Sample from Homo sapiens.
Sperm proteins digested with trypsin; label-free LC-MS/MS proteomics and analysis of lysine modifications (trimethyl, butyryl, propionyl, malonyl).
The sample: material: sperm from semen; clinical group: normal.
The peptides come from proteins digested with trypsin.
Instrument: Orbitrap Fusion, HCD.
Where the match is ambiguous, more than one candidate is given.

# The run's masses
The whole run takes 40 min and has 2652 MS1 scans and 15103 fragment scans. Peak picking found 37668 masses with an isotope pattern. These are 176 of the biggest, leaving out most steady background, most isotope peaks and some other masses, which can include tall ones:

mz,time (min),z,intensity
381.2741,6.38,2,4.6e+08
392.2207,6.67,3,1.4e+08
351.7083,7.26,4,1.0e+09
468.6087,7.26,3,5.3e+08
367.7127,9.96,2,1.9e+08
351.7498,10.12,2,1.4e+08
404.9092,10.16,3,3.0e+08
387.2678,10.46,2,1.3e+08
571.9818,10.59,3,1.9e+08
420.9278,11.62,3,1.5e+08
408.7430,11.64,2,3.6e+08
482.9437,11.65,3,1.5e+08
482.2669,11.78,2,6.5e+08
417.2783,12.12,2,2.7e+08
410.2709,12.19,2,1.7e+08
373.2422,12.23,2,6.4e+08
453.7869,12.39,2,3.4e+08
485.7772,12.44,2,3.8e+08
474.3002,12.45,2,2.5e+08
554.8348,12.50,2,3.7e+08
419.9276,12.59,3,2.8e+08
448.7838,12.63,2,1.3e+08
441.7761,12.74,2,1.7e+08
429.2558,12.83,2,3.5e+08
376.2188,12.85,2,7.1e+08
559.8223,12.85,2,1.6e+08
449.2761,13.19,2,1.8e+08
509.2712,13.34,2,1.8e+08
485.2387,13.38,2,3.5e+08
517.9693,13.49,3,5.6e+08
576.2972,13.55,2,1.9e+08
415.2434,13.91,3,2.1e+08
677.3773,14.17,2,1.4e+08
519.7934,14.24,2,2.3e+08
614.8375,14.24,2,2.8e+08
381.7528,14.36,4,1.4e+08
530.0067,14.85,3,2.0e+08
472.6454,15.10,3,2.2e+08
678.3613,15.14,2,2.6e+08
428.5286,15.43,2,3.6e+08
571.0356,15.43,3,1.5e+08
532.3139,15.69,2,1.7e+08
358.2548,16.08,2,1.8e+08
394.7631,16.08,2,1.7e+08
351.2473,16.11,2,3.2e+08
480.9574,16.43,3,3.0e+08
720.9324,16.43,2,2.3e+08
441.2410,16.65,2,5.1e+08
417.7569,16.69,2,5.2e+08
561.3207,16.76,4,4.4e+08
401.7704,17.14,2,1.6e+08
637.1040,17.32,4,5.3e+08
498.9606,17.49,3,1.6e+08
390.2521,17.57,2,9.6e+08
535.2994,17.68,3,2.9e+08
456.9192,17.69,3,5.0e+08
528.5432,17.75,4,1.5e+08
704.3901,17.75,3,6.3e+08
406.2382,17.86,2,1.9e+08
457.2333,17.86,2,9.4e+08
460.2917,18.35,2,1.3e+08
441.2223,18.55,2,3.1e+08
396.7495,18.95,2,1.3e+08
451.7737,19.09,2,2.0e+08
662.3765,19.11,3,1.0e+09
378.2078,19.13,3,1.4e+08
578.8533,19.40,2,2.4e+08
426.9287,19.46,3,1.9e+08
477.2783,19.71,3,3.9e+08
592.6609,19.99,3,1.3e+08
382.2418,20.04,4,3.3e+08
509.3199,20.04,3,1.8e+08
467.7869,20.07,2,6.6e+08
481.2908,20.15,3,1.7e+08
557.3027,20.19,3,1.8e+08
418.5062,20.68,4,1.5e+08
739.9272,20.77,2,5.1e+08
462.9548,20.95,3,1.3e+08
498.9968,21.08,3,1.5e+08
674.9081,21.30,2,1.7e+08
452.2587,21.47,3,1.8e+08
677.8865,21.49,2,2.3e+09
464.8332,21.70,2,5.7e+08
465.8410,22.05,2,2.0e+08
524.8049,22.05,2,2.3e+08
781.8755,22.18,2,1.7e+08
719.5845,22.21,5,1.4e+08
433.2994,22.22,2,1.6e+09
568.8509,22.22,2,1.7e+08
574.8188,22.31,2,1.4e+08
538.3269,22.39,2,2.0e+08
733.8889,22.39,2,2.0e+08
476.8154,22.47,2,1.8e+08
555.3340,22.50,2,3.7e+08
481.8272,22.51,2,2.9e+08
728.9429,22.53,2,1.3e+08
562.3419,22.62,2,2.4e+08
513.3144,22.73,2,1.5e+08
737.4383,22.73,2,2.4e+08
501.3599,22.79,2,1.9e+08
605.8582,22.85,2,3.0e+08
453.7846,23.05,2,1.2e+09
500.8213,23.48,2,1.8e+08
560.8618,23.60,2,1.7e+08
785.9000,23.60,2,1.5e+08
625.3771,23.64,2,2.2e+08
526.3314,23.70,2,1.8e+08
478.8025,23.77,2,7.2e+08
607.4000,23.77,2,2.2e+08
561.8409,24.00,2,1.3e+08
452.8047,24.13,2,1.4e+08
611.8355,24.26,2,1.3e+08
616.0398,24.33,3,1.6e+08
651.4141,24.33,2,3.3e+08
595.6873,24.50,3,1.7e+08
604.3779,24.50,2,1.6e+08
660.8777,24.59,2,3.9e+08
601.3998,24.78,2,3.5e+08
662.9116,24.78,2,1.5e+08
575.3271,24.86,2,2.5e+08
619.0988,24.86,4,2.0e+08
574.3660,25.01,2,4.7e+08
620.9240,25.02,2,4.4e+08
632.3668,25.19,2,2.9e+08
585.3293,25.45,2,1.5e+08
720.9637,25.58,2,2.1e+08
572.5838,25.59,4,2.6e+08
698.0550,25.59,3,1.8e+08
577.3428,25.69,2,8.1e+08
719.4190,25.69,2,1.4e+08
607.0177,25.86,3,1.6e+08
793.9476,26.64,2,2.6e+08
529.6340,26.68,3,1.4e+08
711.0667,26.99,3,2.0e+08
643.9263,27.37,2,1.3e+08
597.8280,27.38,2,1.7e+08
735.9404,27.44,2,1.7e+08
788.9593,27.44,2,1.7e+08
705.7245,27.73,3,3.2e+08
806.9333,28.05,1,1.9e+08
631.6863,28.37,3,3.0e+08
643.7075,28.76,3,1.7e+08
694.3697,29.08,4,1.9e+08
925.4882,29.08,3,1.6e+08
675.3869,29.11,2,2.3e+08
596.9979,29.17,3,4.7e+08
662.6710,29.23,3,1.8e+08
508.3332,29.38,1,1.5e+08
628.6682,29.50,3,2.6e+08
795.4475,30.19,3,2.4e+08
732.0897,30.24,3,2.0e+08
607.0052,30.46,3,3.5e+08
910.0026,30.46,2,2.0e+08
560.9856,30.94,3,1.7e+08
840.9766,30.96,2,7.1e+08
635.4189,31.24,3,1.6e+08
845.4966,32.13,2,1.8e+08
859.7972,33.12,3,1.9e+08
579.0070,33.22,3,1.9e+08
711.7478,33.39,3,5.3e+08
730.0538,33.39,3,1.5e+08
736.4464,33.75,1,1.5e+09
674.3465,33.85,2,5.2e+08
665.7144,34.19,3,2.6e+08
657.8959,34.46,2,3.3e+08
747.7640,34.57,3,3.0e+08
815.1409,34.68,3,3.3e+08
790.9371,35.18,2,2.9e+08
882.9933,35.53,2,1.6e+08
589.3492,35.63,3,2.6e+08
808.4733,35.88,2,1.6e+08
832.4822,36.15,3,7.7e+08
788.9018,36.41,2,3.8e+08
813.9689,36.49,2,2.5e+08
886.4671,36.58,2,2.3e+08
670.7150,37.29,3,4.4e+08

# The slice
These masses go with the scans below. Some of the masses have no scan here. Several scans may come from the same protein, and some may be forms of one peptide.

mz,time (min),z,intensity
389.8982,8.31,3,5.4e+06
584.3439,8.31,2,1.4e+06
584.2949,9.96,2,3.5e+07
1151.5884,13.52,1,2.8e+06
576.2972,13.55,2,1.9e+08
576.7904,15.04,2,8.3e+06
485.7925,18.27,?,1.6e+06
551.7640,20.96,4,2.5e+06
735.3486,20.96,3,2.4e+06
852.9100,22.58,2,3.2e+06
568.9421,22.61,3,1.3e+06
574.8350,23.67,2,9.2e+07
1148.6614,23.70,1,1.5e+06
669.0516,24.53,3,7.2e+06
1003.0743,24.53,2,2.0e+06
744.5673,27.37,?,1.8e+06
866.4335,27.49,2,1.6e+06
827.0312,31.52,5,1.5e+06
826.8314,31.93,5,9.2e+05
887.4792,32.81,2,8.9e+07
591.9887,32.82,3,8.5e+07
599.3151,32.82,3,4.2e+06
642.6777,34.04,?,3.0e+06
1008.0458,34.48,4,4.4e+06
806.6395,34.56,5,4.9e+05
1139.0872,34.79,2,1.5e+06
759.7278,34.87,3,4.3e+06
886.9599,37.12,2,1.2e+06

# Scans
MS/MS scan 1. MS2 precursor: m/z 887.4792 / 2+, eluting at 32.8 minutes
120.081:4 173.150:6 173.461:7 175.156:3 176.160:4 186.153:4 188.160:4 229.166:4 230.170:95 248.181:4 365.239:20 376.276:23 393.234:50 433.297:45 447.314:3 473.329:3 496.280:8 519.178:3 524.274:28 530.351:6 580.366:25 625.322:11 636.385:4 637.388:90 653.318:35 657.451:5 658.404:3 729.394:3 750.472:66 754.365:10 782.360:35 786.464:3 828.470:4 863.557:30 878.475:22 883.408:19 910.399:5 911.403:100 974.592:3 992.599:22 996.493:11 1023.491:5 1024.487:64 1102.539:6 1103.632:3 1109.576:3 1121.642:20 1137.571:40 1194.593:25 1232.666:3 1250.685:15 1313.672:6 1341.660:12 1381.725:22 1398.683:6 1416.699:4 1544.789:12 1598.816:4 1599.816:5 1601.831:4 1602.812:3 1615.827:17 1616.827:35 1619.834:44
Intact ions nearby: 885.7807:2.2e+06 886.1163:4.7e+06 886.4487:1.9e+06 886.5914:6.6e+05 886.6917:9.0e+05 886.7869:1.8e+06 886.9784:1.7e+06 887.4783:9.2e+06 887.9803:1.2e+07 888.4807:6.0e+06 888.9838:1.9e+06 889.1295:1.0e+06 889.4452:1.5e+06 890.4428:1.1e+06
Suggested sequence: [TMT6plex]-YMEEEILGFGK[TMT6plex]
Probability: 99%
Protein: Acrosin-binding protein (ACRBP, Q8NEB7)
Interpreted peaks:
m/z 120.081: immonium F
m/z 230.170: cleaved tag
m/z 365.239: a1
m/z 376.276: y1
m/z 393.234: b1
m/z 433.297: y2
m/z 496.280: a2
m/z 519.178: int(MEEE)
m/z 524.274: b2
m/z 580.366: y3
m/z 625.322: a3
m/z 637.388: y4
m/z 653.318: b3
m/z 750.472: y5
m/z 754.365: a4
m/z 782.360: b4
m/z 863.557: y6
m/z 878.475: parent-H2O^2+
m/z 883.408: a5
m/z 911.403: b5
m/z 974.592: y7-H2O
m/z 992.599: y7
m/z 996.493: a6
m/z 1024.487: b6
m/z 1103.632: y8-H2O
m/z 1109.576: a7
m/z 1121.642: y8
m/z 1137.571: b7
m/z 1194.593: b8
m/z 1232.666: y9-H2O
m/z 1250.685: y9
m/z 1313.672: a9
m/z 1341.660: b9
m/z 1381.725: y10
m/z 1398.683: b10

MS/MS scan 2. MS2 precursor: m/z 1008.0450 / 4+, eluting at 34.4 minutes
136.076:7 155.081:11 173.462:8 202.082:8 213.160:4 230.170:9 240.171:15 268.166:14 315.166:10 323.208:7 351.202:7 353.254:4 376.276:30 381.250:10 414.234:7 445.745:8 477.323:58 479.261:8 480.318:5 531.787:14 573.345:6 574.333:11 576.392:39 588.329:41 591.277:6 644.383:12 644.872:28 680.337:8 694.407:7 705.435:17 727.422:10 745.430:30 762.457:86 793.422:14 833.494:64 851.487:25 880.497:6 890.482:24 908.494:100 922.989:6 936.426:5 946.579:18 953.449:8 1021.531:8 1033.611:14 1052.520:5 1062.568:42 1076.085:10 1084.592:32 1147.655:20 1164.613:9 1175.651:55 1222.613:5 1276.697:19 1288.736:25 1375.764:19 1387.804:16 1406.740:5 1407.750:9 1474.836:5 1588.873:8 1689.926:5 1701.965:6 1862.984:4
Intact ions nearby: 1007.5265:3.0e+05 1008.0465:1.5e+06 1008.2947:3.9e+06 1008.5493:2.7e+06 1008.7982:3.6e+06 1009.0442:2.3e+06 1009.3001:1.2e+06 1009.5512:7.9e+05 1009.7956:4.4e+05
Suggested sequence: [TMT6plex]-TELATYPGIIVSNIC[Carbamidomethyl]PGPVQSNIVENSLAGEVTK[TMT6plex]
Probability: 99%
Protein: Dehydrogenase/reductase SDR family member 7 (DHRS7, Q9Y394)
Interpreted peaks:
m/z 136.076: immonium Y
m/z 155.081: int(PG)
m/z 202.082: int(SN)
m/z 213.160: int(IV)
m/z 230.170: cleaved tag
m/z 268.166: int(PGI)
m/z 315.166: int(SNI)
m/z 351.202: int(PGPV)
m/z 376.276: y1
m/z 381.250: int(PGII)
m/z 414.234: int(IVSN)
m/z 477.323: y2
m/z 479.261: int(PGPVQ)
m/z 480.318: int(PGIIV)
m/z 573.345: b3
m/z 574.333: y9^2+
m/z 576.392: y3
m/z 644.383: b4
m/z 705.435: y4
m/z 727.422: b5-H2O
m/z 745.430: b5
m/z 762.457: y5
m/z 833.494: y6
m/z 880.497: a6
m/z 890.482: b6-H2O
m/z 908.494: b6
m/z 946.579: y7
m/z 1033.611: y8
m/z 1062.568: b8
m/z 1076.085: y19-NH3^2+
m/z 1084.592: y19^2+
m/z 1147.655: y9
m/z 1164.613: y20^2+
m/z 1175.651: b9
m/z 1276.697: y10
m/z 1288.736: b10
m/z 1375.764: y11
m/z 1387.804: b11
m/z 1474.836: b12
m/z 1588.873: b13
m/z 1689.926: y14
m/z 1701.965: b14

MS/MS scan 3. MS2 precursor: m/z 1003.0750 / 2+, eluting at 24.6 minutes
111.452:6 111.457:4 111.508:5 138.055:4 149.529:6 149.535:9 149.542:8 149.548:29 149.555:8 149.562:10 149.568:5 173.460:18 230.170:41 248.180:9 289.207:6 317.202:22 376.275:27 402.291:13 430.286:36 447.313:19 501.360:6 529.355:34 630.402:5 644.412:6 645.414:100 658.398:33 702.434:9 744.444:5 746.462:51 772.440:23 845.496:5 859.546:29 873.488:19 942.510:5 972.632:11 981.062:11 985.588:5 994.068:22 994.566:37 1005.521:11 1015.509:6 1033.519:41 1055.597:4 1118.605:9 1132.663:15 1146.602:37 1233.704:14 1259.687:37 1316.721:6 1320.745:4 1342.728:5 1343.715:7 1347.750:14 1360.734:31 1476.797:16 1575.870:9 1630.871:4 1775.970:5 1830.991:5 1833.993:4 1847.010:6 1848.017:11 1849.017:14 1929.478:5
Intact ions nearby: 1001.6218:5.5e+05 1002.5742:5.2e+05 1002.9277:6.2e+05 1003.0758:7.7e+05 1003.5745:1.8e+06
Suggested sequence: [TMT6plex]-SIVENTC[Carbamidomethyl]IITPTAK[TMT6plex]
Probability: 99%
Protein: Acrosin-binding protein (ACRBP, Q8NEB7)
Interpreted peaks:
m/z 230.170: cleaved tag
m/z 289.207: a1
m/z 317.202: b1
m/z 376.275: y1
m/z 402.291: a2
m/z 430.286: b2
m/z 447.313: y2
m/z 501.360: a3
m/z 529.355: b3
m/z 630.402: a4
m/z 645.414: y4
m/z 658.398: b4
m/z 744.444: a5
m/z 746.462: y5
m/z 772.440: b5
m/z 845.496: a6
m/z 859.546: y6
m/z 873.488: b6
m/z 972.632: y7
m/z 994.068: parent-H2O^2+
m/z 994.566: parent-NH3^2+
m/z 1005.521: a7
m/z 1015.509: b7-H2O
m/z 1033.519: b7
m/z 1118.605: a8
m/z 1132.663: y8
m/z 1146.602: b8
m/z 1233.704: y9
m/z 1259.687: b9
m/z 1342.728: b10-H2O
m/z 1343.715: b10-NH3
m/z 1347.750: y10
m/z 1360.734: b10
m/z 1476.797: y11
m/z 1575.870: y12

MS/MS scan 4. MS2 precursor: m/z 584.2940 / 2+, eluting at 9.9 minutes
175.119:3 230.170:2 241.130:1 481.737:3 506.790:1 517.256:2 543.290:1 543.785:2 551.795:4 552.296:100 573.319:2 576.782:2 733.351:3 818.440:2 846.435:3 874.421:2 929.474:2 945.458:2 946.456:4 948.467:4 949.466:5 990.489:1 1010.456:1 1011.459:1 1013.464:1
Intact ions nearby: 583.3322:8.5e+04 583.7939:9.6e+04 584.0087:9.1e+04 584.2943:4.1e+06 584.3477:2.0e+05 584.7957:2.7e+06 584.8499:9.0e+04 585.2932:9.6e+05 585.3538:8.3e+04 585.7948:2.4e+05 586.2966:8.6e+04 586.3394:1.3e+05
Suggested sequence: [TMT6plex]-SQQC[Carbamidomethyl]LM[Oxidation]R
Probability: 90%
Protein: Acrosin-binding protein (ACRBP, Q8NEB7)
Interpreted peaks:
m/z 175.119: y1
m/z 230.170: cleaved tag
m/z 552.296: parent-CH4SO^2+
m/z 573.319: b3
m/z 733.351: b4
m/z 818.440: a5
m/z 846.435: b5
m/z 929.474: b6-CH4SO

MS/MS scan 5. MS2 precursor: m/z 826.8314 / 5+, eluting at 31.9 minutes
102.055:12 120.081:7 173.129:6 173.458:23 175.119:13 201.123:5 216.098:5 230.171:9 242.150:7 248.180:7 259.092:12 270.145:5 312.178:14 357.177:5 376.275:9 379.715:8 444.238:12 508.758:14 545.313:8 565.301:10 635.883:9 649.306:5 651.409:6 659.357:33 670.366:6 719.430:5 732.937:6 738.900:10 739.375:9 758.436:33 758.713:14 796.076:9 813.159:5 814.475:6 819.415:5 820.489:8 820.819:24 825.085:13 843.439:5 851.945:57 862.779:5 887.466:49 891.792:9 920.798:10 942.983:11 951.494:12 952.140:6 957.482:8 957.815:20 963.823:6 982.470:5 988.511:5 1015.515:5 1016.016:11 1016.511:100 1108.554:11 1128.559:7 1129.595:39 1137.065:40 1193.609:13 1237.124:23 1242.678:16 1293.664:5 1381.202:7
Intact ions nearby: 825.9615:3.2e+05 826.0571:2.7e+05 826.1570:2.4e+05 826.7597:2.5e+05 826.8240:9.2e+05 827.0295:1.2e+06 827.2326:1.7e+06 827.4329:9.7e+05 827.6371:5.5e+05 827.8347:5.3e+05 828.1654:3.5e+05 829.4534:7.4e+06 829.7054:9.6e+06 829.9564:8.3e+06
Suggested sequence: [TMT6plex]-LSN[Deamidated]NVEELLQSSLSLGGQEQAPEHK[TMT6plex]QEQGVEHR
Probability: 90%
Protein: Acrosin-binding protein (ACRBP, Q8NEB7)
Interpreted peaks:
m/z 102.055: immonium E
m/z 173.129: int(SL-CO)
m/z 175.119: y1
m/z 201.123: int(SL)
m/z 216.098: int(QS)
m/z 230.171: cleaved tag
m/z 242.150: int(LQ)
m/z 259.092: int(EE)
m/z 312.178: y2
m/z 545.313: b3
m/z 659.357: b4
m/z 670.366: y9^2+
m/z 738.900: y10^2+
m/z 739.375: y17^3+
m/z 796.076: y19^3+
m/z 825.085: y20^3+
m/z 843.439: y12-NH3^2+
m/z 851.945: y12^2+
m/z 862.779: y21^3+
m/z 887.466: b6
m/z 891.792: y22^3+
m/z 920.798: y23^3+
m/z 942.983: y14-NH3^2+
m/z 951.494: y14^2+
m/z 982.470: y8
m/z 988.511: a7
m/z 1016.016: y15^2+
m/z 1016.511: b7
m/z 1108.554: y17^2+
m/z 1128.559: y18-NH3^2+
m/z 1129.595: b8
m/z 1137.065: y18^2+
m/z 1193.609: y19^2+
m/z 1237.124: y20^2+
m/z 1242.678: b9
m/z 1293.664: y21^2+

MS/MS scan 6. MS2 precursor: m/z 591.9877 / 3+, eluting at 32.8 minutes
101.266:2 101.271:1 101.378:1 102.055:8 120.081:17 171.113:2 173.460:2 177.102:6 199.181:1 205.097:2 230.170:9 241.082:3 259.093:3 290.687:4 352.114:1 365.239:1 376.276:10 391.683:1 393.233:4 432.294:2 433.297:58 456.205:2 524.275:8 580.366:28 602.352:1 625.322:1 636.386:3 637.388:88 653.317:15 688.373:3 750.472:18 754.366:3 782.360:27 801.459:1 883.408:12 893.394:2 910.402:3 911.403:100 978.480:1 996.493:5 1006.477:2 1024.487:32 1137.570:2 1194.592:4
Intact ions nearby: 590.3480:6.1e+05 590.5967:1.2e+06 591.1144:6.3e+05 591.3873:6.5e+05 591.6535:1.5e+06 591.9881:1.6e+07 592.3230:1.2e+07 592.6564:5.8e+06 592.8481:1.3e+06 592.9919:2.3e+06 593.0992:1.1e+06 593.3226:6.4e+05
The same neutral mass as scan 1, at another charge and at about the same time. Shared peaks include scan 1's b6, b7, b8, y1, y2, y3, y4 and y5.
Suggested sequence: [TMT6plex]-YMEEEILGFGK[TMT6plex]
Probability: 99%
Protein: Acrosin-binding protein (ACRBP, Q8NEB7)
Interpreted peaks:
m/z 102.055: immonium E
m/z 120.081: immonium F
m/z 171.113: int(LG)
m/z 177.102: int(GF-CO)
m/z 205.097: int(GF)
m/z 230.170: cleaved tag
m/z 241.082: int(EE-H2O)
m/z 259.093: int(EE)
m/z 290.687: y3^2+
m/z 365.239: a1
m/z 376.276: y1
m/z 393.233: b1
m/z 433.297: y2
m/z 524.275: b2
m/z 580.366: y3
m/z 625.322: a3
m/z 637.388: y4
m/z 653.317: b3
m/z 750.472: y5
m/z 754.366: a4
m/z 782.360: b4
m/z 883.408: a5
m/z 893.394: b5-H2O
m/z 911.403: b5
m/z 996.493: a6
m/z 1006.477: b6-H2O
m/z 1024.487: b6
m/z 1137.570: b7
m/z 1194.592: b8

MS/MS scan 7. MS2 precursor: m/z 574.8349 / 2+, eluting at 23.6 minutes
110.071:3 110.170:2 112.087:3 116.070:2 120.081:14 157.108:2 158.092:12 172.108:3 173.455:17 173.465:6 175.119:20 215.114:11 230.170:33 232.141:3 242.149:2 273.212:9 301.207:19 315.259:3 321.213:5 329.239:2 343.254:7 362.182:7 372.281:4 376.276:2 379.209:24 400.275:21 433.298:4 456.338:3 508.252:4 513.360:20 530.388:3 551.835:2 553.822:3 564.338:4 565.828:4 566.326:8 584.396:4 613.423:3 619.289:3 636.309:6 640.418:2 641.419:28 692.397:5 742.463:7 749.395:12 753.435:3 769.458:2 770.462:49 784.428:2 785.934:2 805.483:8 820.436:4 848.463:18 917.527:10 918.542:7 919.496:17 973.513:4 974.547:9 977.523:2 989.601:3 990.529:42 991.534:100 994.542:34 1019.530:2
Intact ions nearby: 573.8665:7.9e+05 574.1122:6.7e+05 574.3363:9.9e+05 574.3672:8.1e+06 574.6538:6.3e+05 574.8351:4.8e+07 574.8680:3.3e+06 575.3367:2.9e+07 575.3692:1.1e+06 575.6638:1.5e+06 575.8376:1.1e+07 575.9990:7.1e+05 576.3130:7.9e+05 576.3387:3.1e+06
Suggested sequence: [TMT6plex]-AVLQEFGR
Probability: 99%
Protein: Dehydrogenase/reductase SDR family member 7 (DHRS7, Q9Y394)
Interpreted peaks:
m/z 112.087: immonium R-NH3
m/z 120.081: immonium F
m/z 157.108: y1-H2O
m/z 158.092: y1-NH3
m/z 175.119: y1
m/z 215.114: y2-NH3
m/z 230.170: cleaved tag
m/z 232.141: y2
m/z 242.149: int(LQ)
m/z 273.212: a1
m/z 301.207: b1
m/z 362.182: y3-NH3
m/z 372.281: a2
m/z 379.209: y3
m/z 400.275: b2
m/z 508.252: y4
m/z 513.360: b3
m/z 565.828: parent-H2O^2+
m/z 566.326: parent-NH3^2+
m/z 613.423: a4
m/z 619.289: y5-NH3
m/z 636.309: y5
m/z 641.419: b4
m/z 742.463: a5
m/z 749.395: y6
m/z 753.435: b5-NH3
m/z 770.462: b5
m/z 848.463: y7
m/z 917.527: b6
m/z 974.547: b7

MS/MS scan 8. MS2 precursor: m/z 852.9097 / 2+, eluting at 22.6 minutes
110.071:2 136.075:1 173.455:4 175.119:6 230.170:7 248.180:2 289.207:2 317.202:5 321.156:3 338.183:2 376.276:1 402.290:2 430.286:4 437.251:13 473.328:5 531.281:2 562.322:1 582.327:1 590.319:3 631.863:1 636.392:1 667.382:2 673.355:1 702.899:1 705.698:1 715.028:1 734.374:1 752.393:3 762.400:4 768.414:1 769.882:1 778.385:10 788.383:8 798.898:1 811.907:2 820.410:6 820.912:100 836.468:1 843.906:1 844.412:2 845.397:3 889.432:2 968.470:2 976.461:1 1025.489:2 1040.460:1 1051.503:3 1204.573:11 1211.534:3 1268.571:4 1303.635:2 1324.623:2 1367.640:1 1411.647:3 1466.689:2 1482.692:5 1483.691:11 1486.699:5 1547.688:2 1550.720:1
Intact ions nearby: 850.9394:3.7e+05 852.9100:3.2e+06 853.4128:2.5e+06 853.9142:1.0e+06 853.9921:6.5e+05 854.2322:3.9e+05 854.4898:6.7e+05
Suggested sequence: [TMT6plex]-SLC[Carbamidomethyl]M[Oxidation]DTSLDVYR
Probability: 99%
Protein: Dehydrogenase/reductase SDR family member 7 (DHRS7, Q9Y394)
Interpreted peaks:
m/z 136.075: immonium Y
m/z 175.119: y1
m/z 230.170: cleaved tag
m/z 289.207: a1
m/z 317.202: b1
m/z 321.156: y2-NH3
m/z 338.183: y2
m/z 402.290: a2
m/z 430.286: b2
m/z 437.251: y3
m/z 562.322: a3
m/z 590.319: b3
m/z 673.355: b4-CH4SO
m/z 752.393: y6
m/z 788.383: b5-CH4SO
m/z 820.912: parent-CH4SO^2+
m/z 843.906: parent-H2O^2+
m/z 844.412: parent-H2O^2+ M+1
m/z 889.432: b6-CH4SO
m/z 968.470: y8
m/z 976.461: b7-CH4SO
m/z 1040.460: b7
m/z 1051.503: y9-CH4SO
m/z 1204.573: b9-CH4SO
m/z 1211.534: y10-CH4SO
m/z 1268.571: b9
m/z 1303.635: b10-CH4SO
m/z 1324.623: y11-CH4SO
m/z 1367.640: b10

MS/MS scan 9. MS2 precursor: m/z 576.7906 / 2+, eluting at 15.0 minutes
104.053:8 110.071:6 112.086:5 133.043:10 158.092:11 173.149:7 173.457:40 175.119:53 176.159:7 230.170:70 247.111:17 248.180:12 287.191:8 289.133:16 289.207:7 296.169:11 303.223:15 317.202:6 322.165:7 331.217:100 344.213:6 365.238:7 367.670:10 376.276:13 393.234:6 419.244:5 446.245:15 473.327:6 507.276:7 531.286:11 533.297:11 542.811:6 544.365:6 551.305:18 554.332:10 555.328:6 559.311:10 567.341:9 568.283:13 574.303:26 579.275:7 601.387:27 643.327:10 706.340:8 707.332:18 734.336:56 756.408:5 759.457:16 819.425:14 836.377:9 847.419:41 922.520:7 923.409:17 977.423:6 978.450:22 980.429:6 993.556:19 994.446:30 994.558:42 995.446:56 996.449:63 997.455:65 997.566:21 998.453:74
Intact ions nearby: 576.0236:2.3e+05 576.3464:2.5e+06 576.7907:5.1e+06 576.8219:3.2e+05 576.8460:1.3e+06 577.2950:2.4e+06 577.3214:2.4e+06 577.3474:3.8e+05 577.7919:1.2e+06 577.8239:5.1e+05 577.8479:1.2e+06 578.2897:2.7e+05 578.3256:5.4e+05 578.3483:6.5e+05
Suggested sequence: [TMT6plex]-SQ[Deamidated]QC[Carbamidomethyl]LMR
Probability: 99%
Protein: Acrosin-binding protein (ACRBP, Q8NEB7)
Interpreted peaks:
m/z 104.053: immonium M
m/z 112.086: immonium R-NH3
m/z 133.043: immonium C(cam)
m/z 158.092: y1-NH3
m/z 175.119: y1
m/z 230.170: cleaved tag
m/z 289.133: y2-NH3
m/z 289.207: a1
m/z 317.202: b1
m/z 419.244: y3
m/z 446.245: b2
m/z 574.303: b3
m/z 579.275: y4
m/z 706.340: a4
m/z 707.332: y5
m/z 734.336: b4
m/z 819.425: a5
m/z 836.377: y6
m/z 847.419: b5
m/z 978.450: b6

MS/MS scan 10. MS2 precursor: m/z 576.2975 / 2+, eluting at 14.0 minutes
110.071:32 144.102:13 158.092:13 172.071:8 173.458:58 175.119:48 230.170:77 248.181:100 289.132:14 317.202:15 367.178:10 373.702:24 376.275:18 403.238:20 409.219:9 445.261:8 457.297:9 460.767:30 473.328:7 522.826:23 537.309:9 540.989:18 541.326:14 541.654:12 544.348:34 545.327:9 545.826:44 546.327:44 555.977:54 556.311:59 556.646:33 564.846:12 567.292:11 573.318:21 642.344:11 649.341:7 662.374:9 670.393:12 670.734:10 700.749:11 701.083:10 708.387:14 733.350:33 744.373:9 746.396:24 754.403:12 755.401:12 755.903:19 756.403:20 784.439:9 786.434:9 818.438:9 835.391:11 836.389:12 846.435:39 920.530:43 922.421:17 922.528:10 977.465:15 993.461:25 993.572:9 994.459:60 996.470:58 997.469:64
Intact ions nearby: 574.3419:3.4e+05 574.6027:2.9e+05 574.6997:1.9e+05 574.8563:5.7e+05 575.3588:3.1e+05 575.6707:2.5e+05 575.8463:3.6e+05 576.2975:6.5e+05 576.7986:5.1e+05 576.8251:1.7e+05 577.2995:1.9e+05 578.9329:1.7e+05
Compared with scan 9, this peptide measures about 0.99 Da lighter. Recurring here: scan 9's b1 and y1. Shifted by that mass: scan 9's b2 to 445.261, b3 to 573.318, b4 to 733.350, b5 to 846.435, y6 to 835.391.
Suggested sequence: [TMT6plex]-SQQC[Carbamidomethyl]LMR
Probability: 99%
Protein: Acrosin-binding protein (ACRBP, Q8NEB7)
Interpreted peaks:
m/z 158.092: y1-NH3
m/z 175.119: y1
m/z 230.170: cleaved tag
m/z 289.132: y2-NH3
m/z 317.202: b1
m/z 445.261: b2
m/z 545.327: a3
m/z 567.292: parent-H2O^2+
m/z 573.318: b3
m/z 733.350: b4
m/z 818.438: a5
m/z 835.391: y6
m/z 846.435: b5

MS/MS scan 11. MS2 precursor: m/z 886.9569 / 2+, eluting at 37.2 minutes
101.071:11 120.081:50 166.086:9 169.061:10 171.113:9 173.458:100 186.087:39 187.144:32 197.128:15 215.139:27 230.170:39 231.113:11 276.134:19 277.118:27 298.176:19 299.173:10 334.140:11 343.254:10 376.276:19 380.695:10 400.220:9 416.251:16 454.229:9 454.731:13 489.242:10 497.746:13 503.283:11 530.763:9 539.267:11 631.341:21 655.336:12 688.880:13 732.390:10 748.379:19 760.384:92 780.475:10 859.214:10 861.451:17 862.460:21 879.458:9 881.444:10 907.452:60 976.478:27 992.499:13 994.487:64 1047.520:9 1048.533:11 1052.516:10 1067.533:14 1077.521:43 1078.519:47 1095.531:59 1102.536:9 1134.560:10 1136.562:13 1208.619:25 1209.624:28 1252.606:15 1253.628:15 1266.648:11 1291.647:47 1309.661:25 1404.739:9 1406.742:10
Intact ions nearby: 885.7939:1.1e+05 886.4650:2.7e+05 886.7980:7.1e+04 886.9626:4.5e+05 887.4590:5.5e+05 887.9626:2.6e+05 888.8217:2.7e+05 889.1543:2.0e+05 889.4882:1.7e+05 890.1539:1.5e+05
Suggested sequence: [TMT6plex]-WSQEFSTLTLGQF
Probability: 99%
Protein: Acrosin-binding protein (ACRBP, Q8NEB7)
Interpreted peaks:
m/z 101.071: immonium Q
m/z 120.081: immonium F
m/z 166.086: y1
m/z 171.113: int(LG)
m/z 186.087: int(GQ)
m/z 187.144: int(TL-CO)
m/z 197.128: int(TL-H2O)
m/z 215.139: int(TL)
m/z 230.170: cleaved tag
m/z 276.134: y2-H2O
m/z 277.118: y2-NH3
m/z 299.173: int(LGQ)
m/z 334.140: y3-NH3
m/z 400.220: int(TLGQ)
m/z 416.251: b1
m/z 503.283: b2
m/z 631.341: b3
m/z 732.390: a4
m/z 760.384: b4
m/z 879.458: a5
m/z 907.452: b5
m/z 976.478: b6-H2O
m/z 994.487: b6
m/z 1067.533: a7
m/z 1077.521: b7-H2O
m/z 1078.519: b7-H2O M+1
m/z 1095.531: b7
m/z 1208.619: b8
m/z 1209.624: b8 M+1
m/z 1291.647: b9-H2O
m/z 1309.661: b9
m/z 1404.739: b10-H2O

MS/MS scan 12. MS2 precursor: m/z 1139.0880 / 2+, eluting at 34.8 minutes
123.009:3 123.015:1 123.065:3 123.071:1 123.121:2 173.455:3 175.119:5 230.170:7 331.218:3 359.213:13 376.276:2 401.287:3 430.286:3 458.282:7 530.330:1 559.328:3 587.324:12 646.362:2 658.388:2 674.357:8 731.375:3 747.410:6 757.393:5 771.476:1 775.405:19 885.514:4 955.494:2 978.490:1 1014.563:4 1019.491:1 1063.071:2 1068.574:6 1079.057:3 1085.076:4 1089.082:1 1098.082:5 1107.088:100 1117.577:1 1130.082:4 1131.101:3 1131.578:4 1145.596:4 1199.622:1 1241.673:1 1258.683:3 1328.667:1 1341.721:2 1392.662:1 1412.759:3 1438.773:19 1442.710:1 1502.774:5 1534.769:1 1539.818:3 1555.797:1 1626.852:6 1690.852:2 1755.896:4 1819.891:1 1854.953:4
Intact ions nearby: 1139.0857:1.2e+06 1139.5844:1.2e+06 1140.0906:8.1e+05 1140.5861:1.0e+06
Suggested sequence: [TMT6plex]-EVESTPM[Oxidation]IMENIQELIR
Probability: 99%
Protein: Acrosin-binding protein (ACRBP, Q8NEB7)
Interpreted peaks:
m/z 175.119: y1
m/z 230.170: cleaved tag
m/z 331.218: a1
m/z 359.213: b1
m/z 401.287: y3
m/z 430.286: a2
m/z 458.282: b2
m/z 530.330: y4
m/z 559.328: a3
m/z 587.324: b3
m/z 646.362: a4
m/z 658.388: y5
m/z 674.357: b4
m/z 747.410: a5
m/z 757.393: b5-H2O
m/z 771.476: y6
m/z 775.405: b5
m/z 885.514: y7
m/z 955.494: b7-CH4SO
m/z 1014.563: y8
m/z 1019.491: b7
m/z 1068.574: b8-CH4SO
m/z 1107.088: parent-CH4SO^2+
m/z 1130.082: parent-H2O^2+
m/z 1145.596: y9
m/z 1199.622: b9-CH4SO
m/z 1258.683: y10
m/z 1328.667: b10-CH4SO
m/z 1341.721: y11-CH4SO
m/z 1392.662: b10
m/z 1438.773: y12-CH4SO
m/z 1442.710: b11-CH4SO
m/z 1502.774: y12
m/z 1539.818: y13-CH4SO
m/z 1555.797: b12-CH4SO
m/z 1626.852: y14-CH4SO
m/z 1690.852: y14
m/z 1755.896: y15-CH4SO
m/z 1819.891: y15
m/z 1854.953: y16-CH4SO

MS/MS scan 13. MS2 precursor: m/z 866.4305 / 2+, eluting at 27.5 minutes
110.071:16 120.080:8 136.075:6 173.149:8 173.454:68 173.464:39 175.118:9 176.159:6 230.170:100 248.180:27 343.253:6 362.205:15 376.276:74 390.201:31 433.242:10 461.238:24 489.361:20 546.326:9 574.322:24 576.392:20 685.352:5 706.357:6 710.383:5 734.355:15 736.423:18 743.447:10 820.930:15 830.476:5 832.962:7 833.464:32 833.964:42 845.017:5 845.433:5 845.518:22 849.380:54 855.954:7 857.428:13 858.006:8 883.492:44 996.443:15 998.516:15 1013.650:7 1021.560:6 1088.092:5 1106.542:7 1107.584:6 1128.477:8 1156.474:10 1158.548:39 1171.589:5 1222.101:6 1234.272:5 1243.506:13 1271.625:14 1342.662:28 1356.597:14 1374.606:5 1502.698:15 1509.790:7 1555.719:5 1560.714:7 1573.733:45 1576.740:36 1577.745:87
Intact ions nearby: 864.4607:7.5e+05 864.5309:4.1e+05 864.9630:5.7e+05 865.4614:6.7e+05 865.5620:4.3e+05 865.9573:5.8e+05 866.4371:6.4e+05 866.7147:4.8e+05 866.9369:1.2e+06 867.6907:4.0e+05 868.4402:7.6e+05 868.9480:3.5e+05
Suggested sequence: [TMT6plex]-C[Carbamidomethyl]ALC[Carbamidomethyl]DFC[Carbamidomethyl]SLK[TMT6plex]
Probability: 90%
Protein: Acrosin-binding protein (ACRBP, Q8NEB7)
Interpreted peaks:
m/z 120.080: immonium F
m/z 230.170: cleaved tag
m/z 362.205: a1
m/z 376.276: y1
m/z 390.201: b1
m/z 433.242: a2
m/z 461.238: b2
m/z 489.361: y2
m/z 546.326: a3
m/z 574.322: b3
m/z 576.392: y3
m/z 706.357: a4
m/z 734.355: b4
m/z 736.423: y4
m/z 849.380: b5
m/z 857.428: parent-H2O^2+
m/z 883.492: y5
m/z 996.443: b6
m/z 998.516: y6
m/z 1128.477: a7
m/z 1156.474: b7
m/z 1158.548: y7
m/z 1243.506: b8
m/z 1271.625: y8
m/z 1342.662: y9
m/z 1356.597: b9

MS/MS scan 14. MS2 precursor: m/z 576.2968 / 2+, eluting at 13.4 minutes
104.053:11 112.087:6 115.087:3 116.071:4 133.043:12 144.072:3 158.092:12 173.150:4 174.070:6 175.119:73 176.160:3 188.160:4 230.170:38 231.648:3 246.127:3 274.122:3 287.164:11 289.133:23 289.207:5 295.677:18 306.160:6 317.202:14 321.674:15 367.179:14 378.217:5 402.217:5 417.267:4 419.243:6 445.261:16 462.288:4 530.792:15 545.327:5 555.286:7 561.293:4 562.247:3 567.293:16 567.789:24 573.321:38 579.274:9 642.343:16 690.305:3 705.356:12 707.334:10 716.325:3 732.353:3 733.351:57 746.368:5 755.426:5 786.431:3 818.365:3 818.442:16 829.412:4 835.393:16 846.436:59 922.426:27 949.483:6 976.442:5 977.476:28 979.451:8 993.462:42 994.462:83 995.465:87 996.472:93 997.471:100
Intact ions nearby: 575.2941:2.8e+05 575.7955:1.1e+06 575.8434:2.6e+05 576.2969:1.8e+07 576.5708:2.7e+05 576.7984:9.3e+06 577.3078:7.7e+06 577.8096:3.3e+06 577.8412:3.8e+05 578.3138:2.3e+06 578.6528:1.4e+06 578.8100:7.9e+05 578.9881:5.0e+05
The same precursor as scan 10. Recurring here: scan 10's b1, b2, b3, b4, b5, y1 and y6.
Suggested sequence: [TMT6plex]-SQQC[Carbamidomethyl]LMR
Probability: 99%
Protein: Acrosin-binding protein (ACRBP, Q8NEB7)
Interpreted peaks:
m/z 104.053: immonium M
m/z 112.087: immonium R-NH3
m/z 133.043: immonium C(cam)
m/z 158.092: y1-NH3
m/z 175.119: y1
m/z 230.170: cleaved tag
m/z 289.133: y2-NH3
m/z 289.207: a1
m/z 306.160: y2
m/z 317.202: b1
m/z 402.217: y3-NH3
m/z 417.267: a2
m/z 419.243: y3
m/z 445.261: b2
m/z 545.327: a3
m/z 562.247: y4-NH3
m/z 567.293: parent-H2O^2+
m/z 567.789: parent-NH3^2+
m/z 573.321: b3
m/z 579.274: y4
m/z 690.305: y5-NH3
m/z 705.356: a4
m/z 707.334: y5
m/z 716.325: b4-NH3
m/z 733.351: b4
m/z 818.365: y6-NH3
m/z 818.442: a5
m/z 829.412: b5-NH3
m/z 835.393: y6
m/z 846.436: b5
m/z 949.483: a6
m/z 977.476: b6

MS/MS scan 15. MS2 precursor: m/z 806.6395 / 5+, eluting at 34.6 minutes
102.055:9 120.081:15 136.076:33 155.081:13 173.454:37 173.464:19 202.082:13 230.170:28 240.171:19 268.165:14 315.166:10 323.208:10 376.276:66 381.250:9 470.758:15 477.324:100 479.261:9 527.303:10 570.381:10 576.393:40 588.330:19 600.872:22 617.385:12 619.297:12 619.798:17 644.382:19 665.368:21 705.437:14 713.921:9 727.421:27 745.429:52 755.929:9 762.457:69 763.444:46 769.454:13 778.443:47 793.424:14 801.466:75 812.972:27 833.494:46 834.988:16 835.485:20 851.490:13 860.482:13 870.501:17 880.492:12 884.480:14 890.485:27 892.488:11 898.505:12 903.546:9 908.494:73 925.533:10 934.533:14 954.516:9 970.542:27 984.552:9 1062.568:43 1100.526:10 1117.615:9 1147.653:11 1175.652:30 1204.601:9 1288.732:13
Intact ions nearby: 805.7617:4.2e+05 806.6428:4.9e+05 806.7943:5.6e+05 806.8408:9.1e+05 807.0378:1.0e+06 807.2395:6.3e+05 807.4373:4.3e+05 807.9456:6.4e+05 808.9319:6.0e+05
The same neutral mass as scan 2, in a different charge state and at about the same time. Recurring here: scan 2's b10, y1, y2, y3, y4, y5, y6 and y9.
Suggested sequence: [TMT6plex]-TELATYPGIIVSNIC[Carbamidomethyl]PGPVQSNIVENSLAGEVTK[TMT6plex]
Probability: 90%
Protein: Dehydrogenase/reductase SDR family member 7 (DHRS7, Q9Y394)
Interpreted peaks:
m/z 102.055: immonium E
m/z 136.076: immonium Y
m/z 155.081: int(PG)
m/z 202.082: int(SN)
m/z 230.170: cleaved tag
m/z 268.165: int(PGI)
m/z 315.166: int(SNI)
m/z 376.276: y1
m/z 381.250: int(PGII)
m/z 477.324: y2
m/z 479.261: int(PGPVQ)
m/z 576.393: y3
m/z 644.382: b4
m/z 705.437: y4
m/z 727.421: b5-H2O
m/z 745.429: b5
m/z 762.457: y5
m/z 833.494: y6
m/z 890.485: b6-H2O
m/z 908.494: b6
m/z 1062.568: b8
m/z 1147.653: y9
m/z 1175.652: b9
m/z 1288.732: b10

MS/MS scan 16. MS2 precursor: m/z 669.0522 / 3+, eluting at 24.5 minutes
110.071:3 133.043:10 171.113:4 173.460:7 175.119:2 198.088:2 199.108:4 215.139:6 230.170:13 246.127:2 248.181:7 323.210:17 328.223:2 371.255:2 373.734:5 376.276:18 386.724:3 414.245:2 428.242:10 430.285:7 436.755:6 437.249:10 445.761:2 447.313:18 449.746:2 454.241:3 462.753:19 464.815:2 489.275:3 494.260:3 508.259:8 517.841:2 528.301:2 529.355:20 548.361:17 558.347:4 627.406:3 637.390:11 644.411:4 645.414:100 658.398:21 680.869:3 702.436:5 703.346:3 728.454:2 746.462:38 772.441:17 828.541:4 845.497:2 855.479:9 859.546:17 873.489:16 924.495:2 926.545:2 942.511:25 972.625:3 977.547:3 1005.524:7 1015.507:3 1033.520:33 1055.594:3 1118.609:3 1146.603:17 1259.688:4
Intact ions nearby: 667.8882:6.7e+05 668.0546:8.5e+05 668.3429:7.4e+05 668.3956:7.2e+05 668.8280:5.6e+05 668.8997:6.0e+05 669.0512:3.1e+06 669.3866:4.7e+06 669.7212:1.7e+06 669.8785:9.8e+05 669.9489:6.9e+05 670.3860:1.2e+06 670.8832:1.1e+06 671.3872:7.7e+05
Same neutral mass as scan 3, in a different charge state and at about the same time. The peaks in common include that scan's b8, b9, y1, y2, y4, y5, y6 and y7.
Suggested sequence: [TMT6plex]-SIVENTC[Carbamidomethyl]IITPTAK[TMT6plex]
Probability: 99%
Protein: Acrosin-binding protein (ACRBP, Q8NEB7)
Interpreted peaks:
m/z 133.043: immonium C(cam)
m/z 171.113: int(TP-CO)
m/z 199.108: int(TP)
m/z 215.139: int(IT)
m/z 230.170: cleaved tag
m/z 323.210: y4^2+
m/z 328.223: int(IIT)
m/z 373.734: y5^2+
m/z 376.276: y1
m/z 430.285: b2
m/z 447.313: y2
m/z 529.355: b3
m/z 548.361: y3
m/z 627.406: y4-H2O
m/z 645.414: y4
m/z 658.398: b4
m/z 728.454: y5-H2O
m/z 746.462: y5
m/z 772.441: b5
m/z 845.497: a6
m/z 855.479: b6-H2O
m/z 859.546: y6
m/z 873.489: b6
m/z 972.625: y7
m/z 1005.524: a7
m/z 1015.507: b7-H2O
m/z 1033.520: b7
m/z 1118.609: a8
m/z 1146.603: b8
m/z 1259.688: b9

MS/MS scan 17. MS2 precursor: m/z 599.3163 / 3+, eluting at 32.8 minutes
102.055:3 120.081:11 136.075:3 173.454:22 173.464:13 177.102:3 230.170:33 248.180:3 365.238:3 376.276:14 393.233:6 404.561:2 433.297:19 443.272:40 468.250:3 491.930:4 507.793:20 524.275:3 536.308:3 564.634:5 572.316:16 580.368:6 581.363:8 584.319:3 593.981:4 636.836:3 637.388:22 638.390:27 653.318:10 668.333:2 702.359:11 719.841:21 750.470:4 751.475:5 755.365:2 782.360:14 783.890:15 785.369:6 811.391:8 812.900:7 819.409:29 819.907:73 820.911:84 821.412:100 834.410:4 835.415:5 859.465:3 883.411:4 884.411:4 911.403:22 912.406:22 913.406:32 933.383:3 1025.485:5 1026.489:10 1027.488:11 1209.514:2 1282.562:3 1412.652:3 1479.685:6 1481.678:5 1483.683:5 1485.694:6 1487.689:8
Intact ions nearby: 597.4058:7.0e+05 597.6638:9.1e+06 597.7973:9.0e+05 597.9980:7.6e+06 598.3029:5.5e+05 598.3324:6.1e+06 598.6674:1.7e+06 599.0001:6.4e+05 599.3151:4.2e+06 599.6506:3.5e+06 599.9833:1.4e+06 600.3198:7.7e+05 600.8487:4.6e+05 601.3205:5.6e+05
Relative to scan 1, the neutral mass is about 21.98 Da heavier. The peaks in common include that scan's b2, b3, b4, y1, y2, y3, y4 and y5. Shifted by that mass: that scan's b5 to 933.383.
Suggested sequence: [TMT6plex]-YMEEEILGFGK[TMT6plex] with a sodium ion in place of a proton (+21.982 Da) (unlocalised)
Probability: 90%
Protein: Acrosin-binding protein (ACRBP, Q8NEB7)
Interpreted peaks:
m/z 102.055: immonium E
m/z 120.081: immonium F
m/z 136.075: immonium Y
m/z 230.170: cleaved tag
m/z 365.238: a1
m/z 376.276: y1
m/z 393.233: b1
m/z 433.297: y2
m/z 507.793: y7^2+
m/z 524.275: b2
m/z 572.316: y8^2+
m/z 580.368: y3
m/z 636.836: y9^2+
m/z 637.388: y4
m/z 653.318: b3
m/z 702.359: y10^2+
m/z 750.470: y5
m/z 782.360: b4
m/z 933.383: b5

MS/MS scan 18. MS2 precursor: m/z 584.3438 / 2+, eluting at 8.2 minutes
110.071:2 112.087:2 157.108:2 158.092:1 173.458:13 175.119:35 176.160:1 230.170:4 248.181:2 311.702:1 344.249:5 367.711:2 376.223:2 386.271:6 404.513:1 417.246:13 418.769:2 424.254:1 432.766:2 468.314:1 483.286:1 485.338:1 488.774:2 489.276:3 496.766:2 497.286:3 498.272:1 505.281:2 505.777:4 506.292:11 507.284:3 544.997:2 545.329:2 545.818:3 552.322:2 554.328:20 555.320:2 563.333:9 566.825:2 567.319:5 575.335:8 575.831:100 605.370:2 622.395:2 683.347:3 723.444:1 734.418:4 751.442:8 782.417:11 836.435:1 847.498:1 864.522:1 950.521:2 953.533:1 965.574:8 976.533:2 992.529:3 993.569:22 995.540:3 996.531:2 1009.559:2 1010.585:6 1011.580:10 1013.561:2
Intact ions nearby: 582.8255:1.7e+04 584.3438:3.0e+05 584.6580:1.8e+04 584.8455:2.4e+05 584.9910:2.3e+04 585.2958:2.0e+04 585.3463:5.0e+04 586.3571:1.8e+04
Suggested sequence: [TMT6plex]-RVHELER
Probability: 99%
Protein: Dehydrogenase/reductase SDR family member 7 (DHRS7, Q9Y394)
Interpreted peaks:
m/z 110.071: immonium H
m/z 112.087: immonium R-NH3
m/z 157.108: y1-H2O
m/z 158.092: y1-NH3
m/z 175.119: y1
m/z 230.170: cleaved tag
m/z 367.711: b4-NH3^2+
m/z 376.223: b4^2+
m/z 386.271: b1
m/z 417.246: y3
m/z 424.254: b5-NH3^2+
m/z 432.766: b5^2+
m/z 468.314: b2-NH3
m/z 485.338: b2
m/z 488.774: b6-NH3^2+
m/z 497.286: b6^2+
m/z 575.335: parent-H2O^2+
m/z 575.831: parent-NH3^2+
m/z 605.370: b3-NH3
m/z 622.395: b3
m/z 683.347: y5
m/z 723.444: a4
m/z 734.418: b4-NH3
m/z 751.442: b4
m/z 782.417: y6
m/z 847.498: b5-NH3
m/z 864.522: b5
m/z 965.574: a6
m/z 976.533: b6-NH3
m/z 993.569: b6

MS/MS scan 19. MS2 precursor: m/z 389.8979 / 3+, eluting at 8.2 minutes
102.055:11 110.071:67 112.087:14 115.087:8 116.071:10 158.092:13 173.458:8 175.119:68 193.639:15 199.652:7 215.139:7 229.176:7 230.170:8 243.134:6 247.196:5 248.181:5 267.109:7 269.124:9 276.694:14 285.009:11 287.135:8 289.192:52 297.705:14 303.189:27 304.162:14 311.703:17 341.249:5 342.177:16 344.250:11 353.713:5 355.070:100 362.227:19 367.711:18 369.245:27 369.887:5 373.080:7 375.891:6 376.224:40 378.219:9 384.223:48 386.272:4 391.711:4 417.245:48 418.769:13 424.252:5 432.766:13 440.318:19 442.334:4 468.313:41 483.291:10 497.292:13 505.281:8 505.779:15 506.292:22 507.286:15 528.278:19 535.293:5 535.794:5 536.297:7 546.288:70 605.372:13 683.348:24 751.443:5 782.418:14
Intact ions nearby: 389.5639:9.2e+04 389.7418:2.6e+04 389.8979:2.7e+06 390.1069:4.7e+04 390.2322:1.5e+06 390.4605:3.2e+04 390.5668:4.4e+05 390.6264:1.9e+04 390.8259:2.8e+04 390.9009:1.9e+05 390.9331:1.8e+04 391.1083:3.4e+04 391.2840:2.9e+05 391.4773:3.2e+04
Same neutral mass as scan 18, in a different charge state and at about the same time. Recurring here: scan 18's b4, b4^2+, b5^2+, b6^2+, y1, y3, y5 and y6.
Suggested sequence: [TMT6plex]-RVHELER
Probability: 99%
Protein: Dehydrogenase/reductase SDR family member 7 (DHRS7, Q9Y394)
Interpreted peaks:
m/z 102.055: immonium E
m/z 110.071: immonium H
m/z 112.087: immonium R-NH3
m/z 158.092: y1-NH3
m/z 175.119: y1
m/z 193.639: b1^2+
m/z 215.139: int(EL-CO)
m/z 230.170: cleaved tag
m/z 243.134: int(EL)
m/z 267.109: int(HE)
m/z 287.135: y2-NH3
m/z 303.189: b3-NH3^2+
m/z 304.162: y2
m/z 311.703: b3^2+
m/z 342.177: y5^2+
m/z 367.711: b4-NH3^2+
m/z 376.224: b4^2+
m/z 384.223: parent-NH3^3+
m/z 386.272: b1
m/z 391.711: y6^2+
m/z 417.245: y3
m/z 424.252: b5-NH3^2+
m/z 432.766: b5^2+
m/z 468.313: b2-NH3
m/z 497.292: b6^2+
m/z 528.278: y4-H2O
m/z 546.288: y4
m/z 605.372: b3-NH3
m/z 683.348: y5
m/z 751.443: b4
m/z 782.418: y6

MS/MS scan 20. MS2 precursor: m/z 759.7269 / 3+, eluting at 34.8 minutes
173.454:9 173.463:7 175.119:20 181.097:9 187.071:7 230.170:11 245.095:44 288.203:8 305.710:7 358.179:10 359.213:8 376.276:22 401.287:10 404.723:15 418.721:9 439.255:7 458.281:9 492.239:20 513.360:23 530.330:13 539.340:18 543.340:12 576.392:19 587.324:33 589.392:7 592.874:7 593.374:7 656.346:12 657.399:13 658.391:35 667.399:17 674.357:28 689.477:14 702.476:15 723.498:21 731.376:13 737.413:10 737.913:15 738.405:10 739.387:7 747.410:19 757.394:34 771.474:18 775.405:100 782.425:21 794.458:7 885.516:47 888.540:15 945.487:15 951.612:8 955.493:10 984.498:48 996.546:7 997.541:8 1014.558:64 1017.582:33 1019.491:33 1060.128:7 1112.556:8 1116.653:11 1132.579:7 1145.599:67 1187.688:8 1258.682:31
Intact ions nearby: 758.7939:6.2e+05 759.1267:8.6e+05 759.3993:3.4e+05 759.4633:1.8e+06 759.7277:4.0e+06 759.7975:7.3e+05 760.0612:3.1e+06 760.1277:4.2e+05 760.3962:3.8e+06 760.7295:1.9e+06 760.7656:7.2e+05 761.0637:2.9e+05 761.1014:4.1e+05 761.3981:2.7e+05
The same neutral mass as scan 12, at another charge and at about the same time. The peaks in common include scan 12's y3, y4, y5, y6, y7, y8, y9 and y10.
Suggested sequence: [TMT6plex]-EVESTPM[Oxidation]IMENIQELIR
Probability: 99%
Protein: Acrosin-binding protein (ACRBP, Q8NEB7)
Interpreted peaks:
m/z 175.119: y1
m/z 230.170: cleaved tag
m/z 245.095: int(PM[Oxidation])
m/z 288.203: y2
m/z 358.179: int(PM[Oxidation]I)
m/z 359.213: b1
m/z 401.287: y3
m/z 458.281: b2
m/z 530.330: y4
m/z 587.324: b3
m/z 656.346: b4-H2O
m/z 658.391: y5
m/z 674.357: b4
m/z 747.410: a5
m/z 757.394: b5-H2O
m/z 771.474: y6
m/z 775.405: b5
m/z 885.516: y7
m/z 955.493: b7-CH4SO
m/z 996.546: y8-H2O
m/z 997.541: y8-NH3
m/z 1014.558: y8
m/z 1019.491: b7
m/z 1132.579: b8
m/z 1145.599: y9
m/z 1258.682: y10

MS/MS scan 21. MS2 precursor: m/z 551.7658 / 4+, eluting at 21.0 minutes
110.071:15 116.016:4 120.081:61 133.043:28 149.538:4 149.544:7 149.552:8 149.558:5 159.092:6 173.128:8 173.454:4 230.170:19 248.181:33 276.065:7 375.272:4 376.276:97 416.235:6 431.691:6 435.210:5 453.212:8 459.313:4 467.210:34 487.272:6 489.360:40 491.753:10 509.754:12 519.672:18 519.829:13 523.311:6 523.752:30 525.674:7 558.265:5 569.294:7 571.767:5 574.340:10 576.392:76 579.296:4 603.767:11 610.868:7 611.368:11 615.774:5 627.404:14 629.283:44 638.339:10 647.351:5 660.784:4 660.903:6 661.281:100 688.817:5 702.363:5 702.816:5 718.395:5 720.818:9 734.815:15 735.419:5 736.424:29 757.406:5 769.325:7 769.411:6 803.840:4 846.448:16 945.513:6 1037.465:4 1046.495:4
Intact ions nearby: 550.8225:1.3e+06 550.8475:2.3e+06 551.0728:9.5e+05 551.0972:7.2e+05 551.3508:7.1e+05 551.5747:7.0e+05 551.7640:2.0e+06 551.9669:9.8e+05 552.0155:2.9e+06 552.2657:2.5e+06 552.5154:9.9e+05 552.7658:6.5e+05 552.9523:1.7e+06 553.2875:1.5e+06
Against scan 13, the neutral mass is about 472.19 Da heavier. The peaks in common include that scan's y1, y2, y3 and y4. Moved by the same mass: scan 13's b3 to 1046.495 (b7 here).
Suggested sequence: [TMT6plex]-HM[Oxidation]STC[Carbamidomethyl]ALC[Carbamidomethyl]DFC[Carbamidomethyl]SLK[TMT6plex]
Probability: 99%
Protein: Acrosin-binding protein (ACRBP, Q8NEB7)
Interpreted peaks:
m/z 110.071: immonium H
m/z 120.081: immonium F
m/z 133.043: immonium C(cam)
m/z 230.170: cleaved tag
m/z 276.065: int(C[Carbamidomethyl]D)
m/z 376.276: y1
m/z 431.691: b5^2+
m/z 467.210: b6^2+
m/z 489.360: y2
m/z 523.752: b7^2+
m/z 576.392: y3
m/z 603.767: b8^2+
m/z 661.281: b9^2+
m/z 734.815: b10^2+
m/z 736.424: y4
m/z 1046.495: b7

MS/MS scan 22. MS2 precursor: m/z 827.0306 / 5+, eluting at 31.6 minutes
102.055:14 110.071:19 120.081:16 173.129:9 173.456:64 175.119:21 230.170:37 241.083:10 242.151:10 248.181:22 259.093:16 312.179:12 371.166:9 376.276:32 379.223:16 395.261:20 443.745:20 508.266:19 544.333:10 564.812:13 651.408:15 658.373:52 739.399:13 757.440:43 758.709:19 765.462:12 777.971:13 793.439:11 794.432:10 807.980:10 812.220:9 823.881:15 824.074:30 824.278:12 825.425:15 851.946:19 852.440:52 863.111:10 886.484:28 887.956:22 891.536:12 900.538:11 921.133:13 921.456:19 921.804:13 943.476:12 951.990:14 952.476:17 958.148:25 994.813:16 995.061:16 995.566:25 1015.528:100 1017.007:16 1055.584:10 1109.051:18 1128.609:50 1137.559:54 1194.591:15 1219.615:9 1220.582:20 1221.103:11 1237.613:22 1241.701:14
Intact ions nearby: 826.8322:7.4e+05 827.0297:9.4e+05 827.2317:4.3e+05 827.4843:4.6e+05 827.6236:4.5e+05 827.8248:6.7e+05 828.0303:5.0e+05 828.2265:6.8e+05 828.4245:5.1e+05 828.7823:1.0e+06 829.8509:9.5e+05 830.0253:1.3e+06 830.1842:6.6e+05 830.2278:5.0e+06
Suggested sequence: [TMT6plex]-LSNNVEELLQSSLSLGGQEQAPEHK[TMT6plex]Q[Deamidated]EQGVEHR selected as M+1
Probability: 45%
Next best: [TMT6plex]-LSNNVEELLQSSLSLGGQEQAPEHK[TMT6plex]QEQ[Deamidated]GVEHR selected as M+1 - 45%
Protein: Acrosin-binding protein (ACRBP, Q8NEB7)
Interpreted peaks (top candidate):
m/z 102.055: immonium E
m/z 110.071: immonium H
m/z 175.119: y1
m/z 230.170: cleaved tag
m/z 241.083: int(EE-H2O)
m/z 242.151: int(LQ)
m/z 259.093: int(EE)
m/z 312.179: y2
m/z 544.333: b3
m/z 658.373: b4
m/z 739.399: y10^2+
m/z 757.440: b5
m/z 758.709: y18^3+
m/z 825.425: y20^3+
m/z 852.440: y12^2+
m/z 863.111: y21^3+
m/z 886.484: b6
m/z 887.956: y13^2+
m/z 921.133: y23^3+
m/z 943.476: y14-NH3^2+
m/z 951.990: y14^2+
m/z 1015.528: b7
m/z 1109.051: y17^2+
m/z 1128.609: b8
m/z 1137.559: y18^2+
m/z 1237.613: y20^2+
m/z 1241.701: b9

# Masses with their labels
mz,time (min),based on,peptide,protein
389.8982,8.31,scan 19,[TMT6plex]-RVHELER,DHRS7
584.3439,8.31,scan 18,[TMT6plex]-RVHELER,DHRS7
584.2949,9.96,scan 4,[TMT6plex]-SQQC[Carbamidomethyl]LM[Oxidation]R,ACRBP
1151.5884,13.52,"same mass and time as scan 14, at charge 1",[TMT6plex]-SQQC[Carbamidomethyl]LMR,ACRBP
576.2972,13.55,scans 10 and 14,[TMT6plex]-SQQC[Carbamidomethyl]LMR,ACRBP
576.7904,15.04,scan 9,[TMT6plex]-SQ[Deamidated]QC[Carbamidomethyl]LMR,ACRBP
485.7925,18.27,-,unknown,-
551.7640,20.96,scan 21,[TMT6plex]-HM[Oxidation]STC[Carbamidomethyl]ALC[Carbamidomethyl]DFC[Carbamidomethyl]SLK[TMT6plex],ACRBP
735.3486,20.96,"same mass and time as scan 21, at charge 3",[TMT6plex]-HM[Oxidation]STC[Carbamidomethyl]ALC[Carbamidomethyl]DFC[Carbamidomethyl]SLK[TMT6plex],ACRBP
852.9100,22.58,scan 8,[TMT6plex]-SLC[Carbamidomethyl]M[Oxidation]DTSLDVYR,DHRS7
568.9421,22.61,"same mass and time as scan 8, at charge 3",[TMT6plex]-SLC[Carbamidomethyl]M[Oxidation]DTSLDVYR,DHRS7
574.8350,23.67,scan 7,[TMT6plex]-AVLQEFGR,DHRS7
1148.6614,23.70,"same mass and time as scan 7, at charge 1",[TMT6plex]-AVLQEFGR,DHRS7
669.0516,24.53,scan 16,[TMT6plex]-SIVENTC[Carbamidomethyl]IITPTAK[TMT6plex],ACRBP
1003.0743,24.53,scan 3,[TMT6plex]-SIVENTC[Carbamidomethyl]IITPTAK[TMT6plex],ACRBP
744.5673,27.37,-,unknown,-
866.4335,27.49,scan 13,[TMT6plex]-C[Carbamidomethyl]ALC[Carbamidomethyl]DFC[Carbamidomethyl]SLK[TMT6plex],ACRBP
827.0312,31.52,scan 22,[TMT6plex]-LSNNVEELLQSSLSLGGQEQAPEHK[TMT6plex]Q[Deamidated]EQGVEHR selected as M+1 (uncertain),ACRBP
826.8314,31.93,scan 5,[TMT6plex]-LSN[Deamidated]NVEELLQSSLSLGGQEQAPEHK[TMT6plex]QEQGVEHR,ACRBP
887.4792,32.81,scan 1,[TMT6plex]-YMEEEILGFGK[TMT6plex],ACRBP
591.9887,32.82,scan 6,[TMT6plex]-YMEEEILGFGK[TMT6plex],ACRBP
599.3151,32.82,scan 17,"[TMT6plex]-YMEEEILGFGK[TMT6plex] and a sodium ion in place of a proton (+21.982 Da), position not fixed by the fragments",ACRBP
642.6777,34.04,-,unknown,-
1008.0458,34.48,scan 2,[TMT6plex]-TELATYPGIIVSNIC[Carbamidomethyl]PGPVQSNIVENSLAGEVTK[TMT6plex],DHRS7
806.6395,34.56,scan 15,[TMT6plex]-TELATYPGIIVSNIC[Carbamidomethyl]PGPVQSNIVENSLAGEVTK[TMT6plex],DHRS7
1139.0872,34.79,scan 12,[TMT6plex]-EVESTPM[Oxidation]IMENIQELIR,ACRBP
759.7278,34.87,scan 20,[TMT6plex]-EVESTPM[Oxidation]IMENIQELIR,ACRBP
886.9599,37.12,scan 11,[TMT6plex]-WSQEFSTLTLGQF,ACRBP

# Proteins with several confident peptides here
- Scans 1, 3, 4, 5, 6, 9, 10, 11, 12, 13, 14, 16, 17, 20, 21 and 22: 8 peptides of Acrosin-binding protein (ACRBP, Q8NEB7). These scans cover residues 172-204, 274-290, 331-344, 348-358, 368-381, 492-498 and 530-542 of its 543 residues.
- Scans 2, 7, 8, 15, 18 and 19: 4 peptides of Dehydrogenase/reductase SDR family member 7 (DHRS7, Q9Y394). These scans cover residues 83-89, 124-131, 145-156 and 219-252 of its 339 residues.